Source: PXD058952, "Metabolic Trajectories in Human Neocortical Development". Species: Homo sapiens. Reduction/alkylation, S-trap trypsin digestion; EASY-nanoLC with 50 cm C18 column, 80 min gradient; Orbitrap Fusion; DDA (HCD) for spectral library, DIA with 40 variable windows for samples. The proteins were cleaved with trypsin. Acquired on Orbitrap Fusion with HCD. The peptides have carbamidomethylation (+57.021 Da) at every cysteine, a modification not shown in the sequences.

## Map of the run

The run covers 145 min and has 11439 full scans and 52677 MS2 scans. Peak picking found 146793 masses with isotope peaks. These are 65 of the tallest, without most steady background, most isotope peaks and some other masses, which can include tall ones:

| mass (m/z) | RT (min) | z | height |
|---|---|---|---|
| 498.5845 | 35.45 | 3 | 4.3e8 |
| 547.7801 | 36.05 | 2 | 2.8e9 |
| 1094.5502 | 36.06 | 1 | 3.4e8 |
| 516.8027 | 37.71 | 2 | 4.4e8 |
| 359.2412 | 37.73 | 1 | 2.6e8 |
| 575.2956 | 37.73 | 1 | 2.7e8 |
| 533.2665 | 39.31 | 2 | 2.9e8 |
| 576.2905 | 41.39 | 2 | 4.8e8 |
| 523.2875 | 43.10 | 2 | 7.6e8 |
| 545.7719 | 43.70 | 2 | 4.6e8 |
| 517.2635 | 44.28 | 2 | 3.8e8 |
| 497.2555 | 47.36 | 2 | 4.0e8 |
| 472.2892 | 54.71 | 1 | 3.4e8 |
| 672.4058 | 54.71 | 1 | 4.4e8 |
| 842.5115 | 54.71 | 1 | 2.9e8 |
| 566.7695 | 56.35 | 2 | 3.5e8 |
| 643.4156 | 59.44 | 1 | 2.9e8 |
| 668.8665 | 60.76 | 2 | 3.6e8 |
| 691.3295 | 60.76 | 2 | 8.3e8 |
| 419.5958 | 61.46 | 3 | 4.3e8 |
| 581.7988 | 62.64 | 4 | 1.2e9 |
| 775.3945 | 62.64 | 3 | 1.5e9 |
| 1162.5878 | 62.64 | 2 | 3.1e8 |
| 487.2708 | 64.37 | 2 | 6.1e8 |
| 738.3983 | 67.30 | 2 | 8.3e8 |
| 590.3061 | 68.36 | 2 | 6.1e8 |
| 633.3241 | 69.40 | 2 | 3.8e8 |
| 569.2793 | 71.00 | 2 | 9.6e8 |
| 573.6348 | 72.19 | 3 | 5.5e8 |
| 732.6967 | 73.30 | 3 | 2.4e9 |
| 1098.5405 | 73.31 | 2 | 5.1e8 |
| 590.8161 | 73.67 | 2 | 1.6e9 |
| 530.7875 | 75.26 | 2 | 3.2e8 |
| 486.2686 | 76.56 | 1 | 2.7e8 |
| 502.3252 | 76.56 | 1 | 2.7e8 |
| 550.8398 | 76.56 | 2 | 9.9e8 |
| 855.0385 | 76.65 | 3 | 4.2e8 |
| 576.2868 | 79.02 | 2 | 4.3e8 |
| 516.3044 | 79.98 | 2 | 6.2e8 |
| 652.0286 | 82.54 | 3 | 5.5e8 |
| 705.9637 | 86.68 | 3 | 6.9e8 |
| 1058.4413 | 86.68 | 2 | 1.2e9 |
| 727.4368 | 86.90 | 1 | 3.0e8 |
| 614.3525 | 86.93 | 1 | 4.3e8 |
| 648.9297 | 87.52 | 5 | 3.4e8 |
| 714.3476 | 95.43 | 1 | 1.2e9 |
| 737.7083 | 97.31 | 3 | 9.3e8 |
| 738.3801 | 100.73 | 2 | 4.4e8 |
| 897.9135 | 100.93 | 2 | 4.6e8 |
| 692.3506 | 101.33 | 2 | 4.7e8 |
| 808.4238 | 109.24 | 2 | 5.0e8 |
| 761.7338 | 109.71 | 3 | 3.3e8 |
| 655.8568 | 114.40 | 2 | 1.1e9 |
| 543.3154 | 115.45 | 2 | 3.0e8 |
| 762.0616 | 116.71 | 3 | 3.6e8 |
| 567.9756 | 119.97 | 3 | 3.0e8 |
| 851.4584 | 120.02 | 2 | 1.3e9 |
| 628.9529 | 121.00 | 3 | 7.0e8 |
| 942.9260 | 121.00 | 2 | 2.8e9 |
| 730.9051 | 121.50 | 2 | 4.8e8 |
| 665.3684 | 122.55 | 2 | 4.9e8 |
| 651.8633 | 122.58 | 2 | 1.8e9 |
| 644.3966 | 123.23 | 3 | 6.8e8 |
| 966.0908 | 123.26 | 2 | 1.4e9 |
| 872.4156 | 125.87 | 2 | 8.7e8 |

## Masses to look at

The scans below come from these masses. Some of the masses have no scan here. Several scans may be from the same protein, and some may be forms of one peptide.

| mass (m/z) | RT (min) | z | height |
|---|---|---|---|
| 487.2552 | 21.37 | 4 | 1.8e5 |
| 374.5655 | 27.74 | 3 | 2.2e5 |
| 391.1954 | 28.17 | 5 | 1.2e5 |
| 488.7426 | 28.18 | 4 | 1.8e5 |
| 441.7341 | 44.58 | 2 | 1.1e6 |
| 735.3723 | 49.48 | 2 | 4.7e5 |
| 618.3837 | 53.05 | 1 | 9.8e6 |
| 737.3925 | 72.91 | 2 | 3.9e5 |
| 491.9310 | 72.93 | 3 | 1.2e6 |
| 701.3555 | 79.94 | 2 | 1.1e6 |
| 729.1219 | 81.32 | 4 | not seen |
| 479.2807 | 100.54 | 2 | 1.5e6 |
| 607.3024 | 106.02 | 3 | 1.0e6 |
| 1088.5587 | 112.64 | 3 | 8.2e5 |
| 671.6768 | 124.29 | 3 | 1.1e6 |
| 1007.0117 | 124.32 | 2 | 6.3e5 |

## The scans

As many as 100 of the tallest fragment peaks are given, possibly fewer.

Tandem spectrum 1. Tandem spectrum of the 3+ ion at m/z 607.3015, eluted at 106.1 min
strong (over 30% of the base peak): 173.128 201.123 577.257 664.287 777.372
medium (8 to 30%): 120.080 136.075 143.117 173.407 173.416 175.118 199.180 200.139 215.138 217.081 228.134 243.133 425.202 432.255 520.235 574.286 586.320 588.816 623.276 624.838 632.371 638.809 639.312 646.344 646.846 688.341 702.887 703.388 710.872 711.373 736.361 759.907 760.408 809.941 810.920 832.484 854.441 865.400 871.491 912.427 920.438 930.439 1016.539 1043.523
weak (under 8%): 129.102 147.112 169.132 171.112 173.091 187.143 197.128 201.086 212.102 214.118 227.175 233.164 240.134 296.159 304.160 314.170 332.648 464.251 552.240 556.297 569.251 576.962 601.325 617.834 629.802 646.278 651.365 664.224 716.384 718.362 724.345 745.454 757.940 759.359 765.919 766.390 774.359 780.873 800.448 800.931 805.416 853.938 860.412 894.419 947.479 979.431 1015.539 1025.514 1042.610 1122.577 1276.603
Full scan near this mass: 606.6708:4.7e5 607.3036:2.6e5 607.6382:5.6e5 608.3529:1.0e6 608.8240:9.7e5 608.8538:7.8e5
Top hit: EALELTDTGLLSGSEER
Probability: 99%
Source protein: Cytoplasmic dynein 1 heavy chain 1 (DYNC1H1, Q14204)
Labelled peaks: 664.287 = y6 | 777.372 = y7 | 577.257 = y5 | 930.439 = b9 | 175.118 = y1 | 912.427 = b9-H2O | 1043.523 = b10 | 520.235 = y4 | 425.202 = b4-H2O | 201.086 = b2 | 304.160 = y2 | 173.091 = a2 | 646.278 = y6-H2O | 296.159 = b3-H2O | 314.170 = b3 | 947.479 = y9 | 1025.514 = b10-H2O | 556.297 = b5 | 759.359 = y7-H2O | 332.648 = y6 2+

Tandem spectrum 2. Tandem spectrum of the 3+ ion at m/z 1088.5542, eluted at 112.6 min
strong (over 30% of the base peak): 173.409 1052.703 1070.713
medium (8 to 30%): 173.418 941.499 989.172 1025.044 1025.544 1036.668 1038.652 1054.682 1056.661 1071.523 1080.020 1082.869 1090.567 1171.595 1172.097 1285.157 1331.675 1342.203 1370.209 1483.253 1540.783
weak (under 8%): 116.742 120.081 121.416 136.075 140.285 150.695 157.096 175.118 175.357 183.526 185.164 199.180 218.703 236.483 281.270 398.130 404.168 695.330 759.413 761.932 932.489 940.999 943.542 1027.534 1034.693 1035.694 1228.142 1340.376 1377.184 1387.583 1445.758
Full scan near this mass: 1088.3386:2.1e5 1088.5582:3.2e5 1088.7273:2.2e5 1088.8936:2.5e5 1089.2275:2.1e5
Top hit: SPNPEGINIYEPAPPTGPTQRPLETLGN(deam)FR
Probability: 50%
Other possibilities: SPNPEGINIYEPAPPTGPTQ(deam)RPLETLGNFR - 30%; something unlisted - 20%
The site of the modification is ambiguous.
Source protein: F-box only protein 50 (NCCRP1, Q6ZVX7), if the peptide is right
Labelled peaks (best match): 1025.544 = y19 2+ | 1172.097 = y21 2+ 13C | 1285.157 = y23 2+ | 1171.595 = y21 2+ | 941.499 = y17 2+ | 989.172 = y27 3+ | 1483.253 = y27 2+ | 1370.209 = y25 2+ | 1082.869 = p-NH3 3+ | 932.489 = y8-H2O | 136.075 = imm Y | 1377.184 = b26-NH3 2+ | 1228.142 = y22 2+ | 175.118 = y1 | 695.330 = b7 | 157.096 = a2 | 120.081 = imm F

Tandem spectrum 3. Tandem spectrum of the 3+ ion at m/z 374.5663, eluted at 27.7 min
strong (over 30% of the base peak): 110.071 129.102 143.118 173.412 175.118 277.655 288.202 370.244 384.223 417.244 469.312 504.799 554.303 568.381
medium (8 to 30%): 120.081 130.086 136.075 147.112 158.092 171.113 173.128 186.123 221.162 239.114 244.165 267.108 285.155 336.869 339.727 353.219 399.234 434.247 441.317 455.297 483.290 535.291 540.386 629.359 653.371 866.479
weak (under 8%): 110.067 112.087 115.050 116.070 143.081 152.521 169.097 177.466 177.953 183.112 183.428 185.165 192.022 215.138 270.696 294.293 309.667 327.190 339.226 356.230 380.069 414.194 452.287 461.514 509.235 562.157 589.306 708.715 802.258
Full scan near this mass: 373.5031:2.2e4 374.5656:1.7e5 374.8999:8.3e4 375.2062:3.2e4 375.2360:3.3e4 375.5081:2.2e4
Top hit: IK(me)NVVHELR
Probability: 90%
Source protein: Cytoplasmic dynein 1 heavy chain 1 (DYNC1H1, Q14204)
Labelled peaks: 110.071 = imm H | 554.303 = y4 | 417.244 = y3 | 288.202 = y2 | 469.312 = b4 | 277.655 = y4 2+ | 175.118 = y1 | 568.381 = b5 | 504.799 = y8 2+ | 370.244 = b3 | 653.371 = y5 | 441.317 = a4 | 336.869 = y8 3+ | 455.297 = int(K(me)NVV) | 239.114 = int(HE-CO) | 353.219 = b6 2+ | 399.234 = y3-H2O | 866.479 = y7 | 158.092 = y1-NH3 | 540.386 = a5 | 267.108 = int(HE) | 452.287 = b4-NH3 | 356.230 = int(K(me)NV) | 327.190 = y5 2+ | 112.087 = imm R-NH3

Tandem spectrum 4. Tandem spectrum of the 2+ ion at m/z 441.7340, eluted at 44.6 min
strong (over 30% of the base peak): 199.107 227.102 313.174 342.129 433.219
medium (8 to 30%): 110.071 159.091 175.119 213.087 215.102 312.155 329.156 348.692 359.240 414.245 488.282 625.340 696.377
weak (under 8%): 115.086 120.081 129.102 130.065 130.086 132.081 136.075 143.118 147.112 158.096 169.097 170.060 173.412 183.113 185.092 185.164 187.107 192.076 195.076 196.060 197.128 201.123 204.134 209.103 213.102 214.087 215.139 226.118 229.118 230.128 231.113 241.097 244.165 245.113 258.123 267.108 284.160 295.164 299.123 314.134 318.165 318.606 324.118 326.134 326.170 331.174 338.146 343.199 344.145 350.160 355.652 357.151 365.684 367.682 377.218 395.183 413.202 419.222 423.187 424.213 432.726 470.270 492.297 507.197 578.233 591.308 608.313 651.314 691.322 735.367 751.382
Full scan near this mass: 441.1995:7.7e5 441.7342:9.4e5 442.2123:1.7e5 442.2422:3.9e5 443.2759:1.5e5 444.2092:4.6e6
Top hit: WAHEALR
Probability: 98%
Source protein: Cytoplasmic dynein 1 heavy chain 1 (DYNC1H1, Q14204)
Labelled peaks: 313.174 = y5 2+ | 433.219 = p-NH3 2+ | 625.340 = y5 | 488.282 = y4 | 696.377 = y6 | 159.091 = imm W | 348.692 = y6 2+ | 110.071 = imm H | 359.240 = y3 | 175.119 = y1 | 230.128 = a2 | 395.183 = b3 | 258.123 = b2 | 608.313 = y5-NH3 | 432.726 = p-H2O 2+ | 338.146 = int(AHE) | 470.270 = y4-H2O

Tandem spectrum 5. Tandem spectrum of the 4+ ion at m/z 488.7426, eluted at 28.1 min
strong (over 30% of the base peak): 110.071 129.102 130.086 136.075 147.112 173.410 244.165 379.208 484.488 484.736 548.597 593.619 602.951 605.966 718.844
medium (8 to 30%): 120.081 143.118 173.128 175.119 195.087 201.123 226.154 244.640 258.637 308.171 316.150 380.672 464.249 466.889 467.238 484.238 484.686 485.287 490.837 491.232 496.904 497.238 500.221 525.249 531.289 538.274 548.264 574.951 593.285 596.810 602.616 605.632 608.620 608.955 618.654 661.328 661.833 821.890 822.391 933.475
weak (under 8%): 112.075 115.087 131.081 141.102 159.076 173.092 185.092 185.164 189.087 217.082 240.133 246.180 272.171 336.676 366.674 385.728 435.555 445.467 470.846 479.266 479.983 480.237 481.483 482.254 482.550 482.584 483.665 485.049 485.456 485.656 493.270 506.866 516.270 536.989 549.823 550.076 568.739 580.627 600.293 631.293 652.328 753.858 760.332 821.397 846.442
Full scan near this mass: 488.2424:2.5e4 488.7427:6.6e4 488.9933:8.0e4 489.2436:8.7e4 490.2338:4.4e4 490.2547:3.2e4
Top hit: HGLAHDEMKSPREPGYK
Probability: 99%
Source protein: Thyroid hormone receptor-associated protein 3 (THRAP3, Q9Y2W1)
Labelled peaks: 129.102 = y1-H2O | 110.071 = imm H | 147.112 = y1 | 605.966 = y16 3+ 13C | 136.075 = imm Y | 130.086 = y1-NH3 | 484.488 = p-NH3 4+ | 379.208 = b4 | 718.844 = y12 2+ | 548.597 = b15 3+ 13C | 602.951 = b16 3+ 13C | 484.736 = p-NH3 4+ 13C | 316.150 = b6 2+ | 258.637 = b5 2+ | 822.391 = b15 2+ 13C | 605.632 = y16 3+ | 548.264 = b15 3+ | 380.672 = b7 2+ | 602.616 = b16 3+ | 531.289 = y9 2+ | 596.810 = y10 2+ | 464.249 = y4 | 821.890 = b15 2+ | 484.238 = p-H2O 4+ | 661.833 = y11 2+ 13C | 933.475 = y8 | 497.238 = b13 3+ 13C | 496.904 = b13 3+ | 661.328 = y11 2+ | 195.087 = b2 | 525.249 = y13 3+ | 467.238 = y8 2+ | 308.171 = b3 | 846.442 = y7 | 631.293 = b6 | 760.332 = b7 | 516.270 = b5 | 185.092 = int(SP) | 652.328 = y11-H2O 2+

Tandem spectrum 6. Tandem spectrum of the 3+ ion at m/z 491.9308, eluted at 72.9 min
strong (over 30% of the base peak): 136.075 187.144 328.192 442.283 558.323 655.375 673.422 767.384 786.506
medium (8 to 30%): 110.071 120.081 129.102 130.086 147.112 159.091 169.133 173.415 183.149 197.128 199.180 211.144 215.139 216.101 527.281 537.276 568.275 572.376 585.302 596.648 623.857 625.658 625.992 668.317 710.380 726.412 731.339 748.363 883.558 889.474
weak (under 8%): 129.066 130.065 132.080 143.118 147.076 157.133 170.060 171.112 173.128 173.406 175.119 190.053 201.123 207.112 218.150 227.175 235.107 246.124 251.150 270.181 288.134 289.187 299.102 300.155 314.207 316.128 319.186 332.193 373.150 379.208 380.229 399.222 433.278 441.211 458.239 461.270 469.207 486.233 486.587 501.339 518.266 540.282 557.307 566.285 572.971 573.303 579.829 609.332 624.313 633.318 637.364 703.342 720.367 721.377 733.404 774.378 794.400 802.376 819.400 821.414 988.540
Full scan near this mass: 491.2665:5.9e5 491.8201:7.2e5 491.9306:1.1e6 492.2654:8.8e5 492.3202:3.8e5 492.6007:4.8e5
Top hit: WEGLVYAPPGKEK
Probability: 99%
Source protein: Thyroid hormone receptor-associated protein 3 (THRAP3, Q9Y2W1)
Labelled peaks: 655.375 = y6 | 558.323 = y5 | 328.192 = y6 2+ | 136.075 = imm Y | 159.091 = imm W | 889.474 = y8 | 726.412 = y7 | 129.102 = y1-H2O | 585.302 = b5 | 147.112 = y1 | 748.363 = b6 | 130.086 = y1-NH3 | 373.150 = b3 | 319.186 = y6-H2O 2+ | 316.128 = b2 | 637.364 = y6-H2O | 288.134 = a2 | 399.222 = int(EGLV) | 300.155 = int(EGL) | 270.181 = int(GLV) | 579.829 = y11 2+ | 458.239 = a4 | 486.233 = b4 | 557.307 = a5 | 461.270 = y4 | 720.367 = a6 | 819.400 = b7 | 988.540 = y9 | 380.229 = int(PPGK)

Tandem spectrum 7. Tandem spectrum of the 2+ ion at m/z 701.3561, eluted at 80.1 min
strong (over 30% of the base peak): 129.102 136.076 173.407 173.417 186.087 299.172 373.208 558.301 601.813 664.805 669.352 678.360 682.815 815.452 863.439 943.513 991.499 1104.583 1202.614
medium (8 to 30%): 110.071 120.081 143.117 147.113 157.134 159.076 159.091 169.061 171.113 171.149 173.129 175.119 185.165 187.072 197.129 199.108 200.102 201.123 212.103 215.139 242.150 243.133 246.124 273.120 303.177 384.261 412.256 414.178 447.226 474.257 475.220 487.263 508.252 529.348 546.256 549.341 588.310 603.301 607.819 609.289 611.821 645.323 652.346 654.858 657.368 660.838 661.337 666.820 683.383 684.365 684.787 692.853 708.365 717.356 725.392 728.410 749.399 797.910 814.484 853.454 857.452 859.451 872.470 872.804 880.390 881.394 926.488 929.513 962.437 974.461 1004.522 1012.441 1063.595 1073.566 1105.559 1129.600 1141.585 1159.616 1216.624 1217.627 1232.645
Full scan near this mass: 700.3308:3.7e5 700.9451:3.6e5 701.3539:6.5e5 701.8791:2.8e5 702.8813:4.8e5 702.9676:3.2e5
Top hit: ANSWQLVETPEK
Probability: 99%
Source protein: Disks large-associated protein 4 (DLGAP4, Q9Y2H0)
Labelled peaks: 815.452 = y7 | 129.102 = y1-H2O | 943.513 = y8 | 373.208 = y3 | 186.087 = b2 | 474.257 = y4 | 603.301 = y5 | 1217.627 = y10 13C | 1216.624 = y10 | 273.120 = b3 | 169.061 = b2-NH3 | 147.113 = y1 | 926.488 = y8-NH3 | 159.091 = imm W | 1129.600 = y9

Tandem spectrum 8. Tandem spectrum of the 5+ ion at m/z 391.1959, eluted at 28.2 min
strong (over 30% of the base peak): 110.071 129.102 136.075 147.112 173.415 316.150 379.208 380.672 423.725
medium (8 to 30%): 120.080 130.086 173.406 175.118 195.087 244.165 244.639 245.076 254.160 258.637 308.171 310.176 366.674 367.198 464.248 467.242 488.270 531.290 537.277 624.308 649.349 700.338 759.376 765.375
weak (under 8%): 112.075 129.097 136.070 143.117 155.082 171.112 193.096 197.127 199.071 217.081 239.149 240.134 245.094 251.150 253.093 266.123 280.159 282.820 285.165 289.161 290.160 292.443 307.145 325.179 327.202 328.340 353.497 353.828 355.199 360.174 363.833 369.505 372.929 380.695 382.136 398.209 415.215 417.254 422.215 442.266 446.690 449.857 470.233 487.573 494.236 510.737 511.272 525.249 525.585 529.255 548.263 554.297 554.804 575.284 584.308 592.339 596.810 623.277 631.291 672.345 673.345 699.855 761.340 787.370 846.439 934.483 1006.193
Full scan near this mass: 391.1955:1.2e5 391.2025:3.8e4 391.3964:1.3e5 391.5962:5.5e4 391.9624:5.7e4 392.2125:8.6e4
The same neutral mass as scan 5, in a different charge state and at about the same time. Shared peaks include scan 5's b15 3+, y1, y4, y7, y8 2+, y9 2+, y10 2+ and y13 3+.
Top hit: HGLAHDEMKSPREPGYK
Probability: 99%
Source protein: Thyroid hormone receptor-associated protein 3 (THRAP3, Q9Y2W1)
Labelled peaks: 129.102 = y1-H2O | 110.071 = imm H | 380.672 = b7 2+ | 136.075 = imm Y | 316.150 = b6 2+ | 379.208 = b4 | 423.725 = y7 2+ | 147.112 = y1 | 130.086 = y1-NH3 | 467.242 = y8 2+ | 258.637 = b5 2+ | 195.087 = b2 | 308.171 = b3 | 537.277 = int(PREPG) | 700.338 = int(PREPGY) | 245.076 = int(DE) | 254.160 = int(PR) | 531.290 = y9 2+ | 310.176 = y2 | 464.248 = y4 | 367.198 = y3 | 548.263 = b15 3+ | 415.215 = y7-NH3 2+ | 217.081 = int(DE-CO) | 143.117 = int(GL-CO) | 382.136 = int(HDE) | 787.370 = y13 2+ | 171.112 = int(GL) | 575.284 = y5-H2O | 369.505 = b10 3+ | 525.585 = y13 3+ 13C | 253.093 = int(HD) | 631.291 = b6 | 596.810 = y10 2+ | 846.439 = y7 | 470.233 = int(SPRE) | 525.249 = y13 3+ | 282.820 = y7 3+ | 398.209 = y10 3+ | 529.255 = b14 3+ | 290.160 = b3-H2O | 155.082 = int(PG) | 307.145 = b6-H2O 2+

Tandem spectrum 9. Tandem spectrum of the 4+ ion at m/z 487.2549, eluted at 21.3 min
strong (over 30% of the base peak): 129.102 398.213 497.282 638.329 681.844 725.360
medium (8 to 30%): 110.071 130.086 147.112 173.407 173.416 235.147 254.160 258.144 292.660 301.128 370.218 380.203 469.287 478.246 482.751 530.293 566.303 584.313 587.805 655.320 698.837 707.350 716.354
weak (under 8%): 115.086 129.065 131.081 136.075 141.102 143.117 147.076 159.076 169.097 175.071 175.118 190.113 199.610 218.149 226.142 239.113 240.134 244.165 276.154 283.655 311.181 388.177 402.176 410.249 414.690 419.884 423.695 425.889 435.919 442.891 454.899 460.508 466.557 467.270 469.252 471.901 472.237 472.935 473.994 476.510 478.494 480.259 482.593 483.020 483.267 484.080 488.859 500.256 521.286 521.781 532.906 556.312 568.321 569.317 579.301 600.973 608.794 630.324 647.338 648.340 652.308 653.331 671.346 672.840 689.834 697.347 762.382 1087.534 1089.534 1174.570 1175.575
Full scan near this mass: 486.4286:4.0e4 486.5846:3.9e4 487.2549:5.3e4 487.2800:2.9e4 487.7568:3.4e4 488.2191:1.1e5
Top hit: RPGSVSSTDQERELKEK
Probability: 99%
Source protein: Probable E3 ubiquitin-protein ligase IRF2BPL (IRF2BPL, Q9H1B7)
Labelled peaks: 725.360 = y12 2+ | 398.213 = b4 | 681.844 = y11 2+ | 638.329 = y10 2+ | 497.282 = b5 | 129.102 = y1-H2O | 380.203 = b4-H2O | 587.805 = y9 2+ | 469.287 = a5 | 147.112 = y1 | 530.293 = y8 2+ | 584.313 = b6 | 130.086 = y1-NH3 | 370.218 = a4 | 292.660 = b6 2+ | 716.354 = y12-H2O 2+ | 258.144 = y2-H2O | 566.303 = b6-H2O | 482.751 = p-H2O 4+ | 254.160 = b2 | 276.154 = y2 | 672.840 = y11-H2O 2+ | 311.181 = b3 | 671.346 = b7 | 147.076 = int(SS-CO) | 425.889 = y10 3+ | 283.655 = b6-H2O 2+ | 454.899 = y11 3+ | 653.331 = b7-H2O | 175.071 = int(SS) | 480.259 = b5-NH3 | 521.286 = y8-H2O 2+ | 521.781 = y8-NH3 2+ | 199.610 = b4 2+

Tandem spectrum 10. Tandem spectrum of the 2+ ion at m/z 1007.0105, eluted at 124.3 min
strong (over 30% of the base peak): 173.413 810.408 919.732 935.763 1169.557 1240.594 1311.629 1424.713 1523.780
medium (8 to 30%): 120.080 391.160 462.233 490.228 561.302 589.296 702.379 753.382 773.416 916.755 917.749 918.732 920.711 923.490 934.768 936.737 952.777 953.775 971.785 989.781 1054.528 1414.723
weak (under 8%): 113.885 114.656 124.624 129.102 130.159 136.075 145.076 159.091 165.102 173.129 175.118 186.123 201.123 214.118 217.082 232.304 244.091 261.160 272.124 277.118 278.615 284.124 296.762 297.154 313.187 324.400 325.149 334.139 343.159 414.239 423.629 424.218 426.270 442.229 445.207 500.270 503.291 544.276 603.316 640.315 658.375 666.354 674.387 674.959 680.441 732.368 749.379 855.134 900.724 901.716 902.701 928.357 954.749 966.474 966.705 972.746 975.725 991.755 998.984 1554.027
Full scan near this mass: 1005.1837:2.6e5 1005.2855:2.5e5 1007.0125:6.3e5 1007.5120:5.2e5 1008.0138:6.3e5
Top hit: FEGGVVIAADMLGSYGSLAR
Probability: 99%
Source protein: Proteasome subunit beta type-4 (PSMB4, P28070)
Labelled peaks: 1311.629 = y13 | 1424.713 = y14 | 1240.594 = y12 | 1523.780 = y15 | 1169.557 = y11 | 810.408 = y8 | 490.228 = b5 | 589.296 = b6 | 462.233 = a5 | 1054.528 = y10 | 923.490 = y9 | 120.080 = imm F | 561.302 = a6 | 702.379 = b7 | 753.382 = y7 | 391.160 = b4 | 773.416 = b8 | 175.118 = y1 | 277.118 = b2 | 136.075 = imm Y | 343.159 = int(EGGV) | 503.291 = y5 | 334.139 = b3 | 666.354 = y6 | 214.118 = int(GGV) | 244.091 = int(EGG) | 674.387 = a7 | 313.187 = int(GGVV) | 201.123 = int(SL) | 173.129 = int(SL-CO)

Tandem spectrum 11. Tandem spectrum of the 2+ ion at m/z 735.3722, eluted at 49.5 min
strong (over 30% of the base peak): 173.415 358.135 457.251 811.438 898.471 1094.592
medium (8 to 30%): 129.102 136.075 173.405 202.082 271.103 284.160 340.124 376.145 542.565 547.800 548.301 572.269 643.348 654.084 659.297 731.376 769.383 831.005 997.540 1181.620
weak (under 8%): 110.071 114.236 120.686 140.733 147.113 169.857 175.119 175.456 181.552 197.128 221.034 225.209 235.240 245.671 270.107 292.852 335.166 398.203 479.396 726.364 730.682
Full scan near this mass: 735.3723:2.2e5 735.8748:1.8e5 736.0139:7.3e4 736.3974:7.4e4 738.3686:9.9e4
Top hit: NSSSPVSPASVPGQR
Probability: 99%
Source protein: Probable E3 ubiquitin-protein ligase IRF2BPL (IRF2BPL, Q9H1B7)
Labelled peaks: 1094.592 = y11 | 811.438 = y8 | 898.471 = y9 | 457.251 = y4 | 358.135 = b4-H2O | 202.082 = b2 | 547.800 = y11 2+ | 271.103 = b3-H2O | 997.540 = y10 | 376.145 = b4 | 1181.620 = y12 | 572.269 = b6 | 284.160 = int(SPV) | 659.297 = b7 | 643.348 = y6 | 726.364 = p-H2O 2+ | 175.119 = y1 | 197.128 = int(PV)

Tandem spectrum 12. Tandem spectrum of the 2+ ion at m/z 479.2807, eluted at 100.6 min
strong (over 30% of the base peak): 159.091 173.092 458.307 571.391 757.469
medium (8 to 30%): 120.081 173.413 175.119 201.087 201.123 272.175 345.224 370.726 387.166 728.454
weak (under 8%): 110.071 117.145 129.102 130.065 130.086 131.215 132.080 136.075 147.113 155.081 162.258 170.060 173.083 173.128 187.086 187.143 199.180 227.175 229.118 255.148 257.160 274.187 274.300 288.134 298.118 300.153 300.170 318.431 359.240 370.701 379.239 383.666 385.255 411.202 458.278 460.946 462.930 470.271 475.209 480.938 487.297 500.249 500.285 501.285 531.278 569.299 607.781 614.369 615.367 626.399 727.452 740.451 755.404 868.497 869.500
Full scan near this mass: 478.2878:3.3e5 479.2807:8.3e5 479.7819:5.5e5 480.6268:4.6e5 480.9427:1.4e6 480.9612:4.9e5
Top hit: AEWLLAVR
Probability: 99%
Source protein: L-aminoadipate-semialdehyde dehydrogenase-phosphopantetheinyl transferase (AASDHPPT, Q9NRN7)
Labelled peaks: 757.469 = y6 | 458.307 = y4 | 571.391 = y5 | 159.091 = imm W | 173.092 = a2 | 201.087 = b2 | 345.224 = y3 | 370.726 = y6-NH3 2+ | 272.175 = int(WL-CO) | 387.166 = b3 | 175.119 = y1 | 300.170 = int(WL) | 274.187 = y2 | 199.180 = int(LL-CO) | 379.239 = y6 2+ | 500.249 = b4 | 227.175 = int(LL) | 257.160 = y2-NH3 | 740.451 = y6-NH3 | 868.497 = y7-H2O | 470.271 = p-H2O 2+

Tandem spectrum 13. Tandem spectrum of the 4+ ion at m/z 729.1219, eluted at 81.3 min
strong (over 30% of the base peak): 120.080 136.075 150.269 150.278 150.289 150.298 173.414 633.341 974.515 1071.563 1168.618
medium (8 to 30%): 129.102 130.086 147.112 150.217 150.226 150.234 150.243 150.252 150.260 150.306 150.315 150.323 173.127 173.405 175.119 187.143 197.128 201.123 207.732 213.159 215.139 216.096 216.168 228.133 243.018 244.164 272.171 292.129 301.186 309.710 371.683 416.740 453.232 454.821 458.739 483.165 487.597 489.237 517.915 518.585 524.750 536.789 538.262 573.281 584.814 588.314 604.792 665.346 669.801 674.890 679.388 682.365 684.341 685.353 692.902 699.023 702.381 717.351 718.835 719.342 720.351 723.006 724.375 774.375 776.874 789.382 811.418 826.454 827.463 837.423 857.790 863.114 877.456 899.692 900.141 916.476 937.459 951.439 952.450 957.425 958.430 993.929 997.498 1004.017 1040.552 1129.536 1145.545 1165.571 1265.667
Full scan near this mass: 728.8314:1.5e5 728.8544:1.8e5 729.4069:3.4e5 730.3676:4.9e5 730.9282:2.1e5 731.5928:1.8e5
Top hit: LTMSAGGFAAPGHAAGGPPPPPPPLGPHSNR
Probability: 90%
Source protein: Probable E3 ubiquitin-protein ligase IRF2BPL (IRF2BPL, Q9H1B7)
Labelled peaks: 974.515 = y9 | 1071.563 = y10 | 1168.618 = y11 | 633.341 = y12 2+ | 120.080 = imm F | 877.456 = y8 | 187.143 = a2 | 584.814 = y11 2+ | 175.119 = y1 | 1265.667 = y12 | 215.139 = b2 | 1004.017 = y21 2+ | 719.342 = b17-H2O 2+ 13C | 718.835 = b17-H2O 2+ | 216.096 = int(SAG) | 197.128 = b2-H2O

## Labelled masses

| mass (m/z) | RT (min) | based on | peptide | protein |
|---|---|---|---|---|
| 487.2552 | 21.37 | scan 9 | RPGSVSSTDQERELKEK | IRF2BPL |
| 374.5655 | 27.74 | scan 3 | IK(me)NVVHELR | DYNC1H1 |
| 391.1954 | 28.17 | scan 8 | HGLAHDEMKSPREPGYK | THRAP3 |
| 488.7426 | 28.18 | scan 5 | HGLAHDEMKSPREPGYK | THRAP3 |
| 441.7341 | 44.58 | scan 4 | WAHEALR | DYNC1H1 |
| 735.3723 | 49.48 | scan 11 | NSSSPVSPASVPGQR | IRF2BPL |
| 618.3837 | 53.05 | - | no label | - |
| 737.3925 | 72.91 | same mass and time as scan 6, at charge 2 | WEGLVYAPPGKEK | THRAP3 |
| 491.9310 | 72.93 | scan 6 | WEGLVYAPPGKEK | THRAP3 |
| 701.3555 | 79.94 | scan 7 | ANSWQLVETPEK | DLGAP4 |
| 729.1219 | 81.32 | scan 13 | LTMSAGGFAAPGHAAGGPPPPPPPLGPHSNR | IRF2BPL |
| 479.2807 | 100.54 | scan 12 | AEWLLAVR | AASDHPPT |
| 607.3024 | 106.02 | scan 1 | EALELTDTGLLSGSEER | DYNC1H1 |
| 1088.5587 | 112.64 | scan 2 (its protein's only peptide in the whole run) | SPNPEGINIYEPAPPTGPTQRPLETLGN(deam)FR (only a guess) | NCCRP1, if the peptide is right (rests on one peptide) |
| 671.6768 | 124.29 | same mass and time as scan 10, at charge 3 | FEGGVVIAADMLGSYGSLAR | PSMB4 |
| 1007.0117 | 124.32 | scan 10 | FEGGVVIAADMLGSYGSLAR | PSMB4 |

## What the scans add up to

- Scans 1, 3 and 4: 3 peptides of Cytoplasmic dynein 1 heavy chain 1 (DYNC1H1, Q14204). These scans cover residues 955-963, 1302-1318 and 2825-2831 of its 4646 residues.
- Scans 5, 6 and 8: 2 peptides of Thyroid hormone receptor-associated protein 3 (THRAP3, Q9Y2W1). These scans cover residues 471-483 and 689-705 of its 955 residues.
- Scans 9, 11 and 13: 3 peptides of Probable E3 ubiquitin-protein ligase IRF2BPL (IRF2BPL, Q9H1B7). These scans cover residues 331-347, 579-609 and 656-670 of its 796 residues.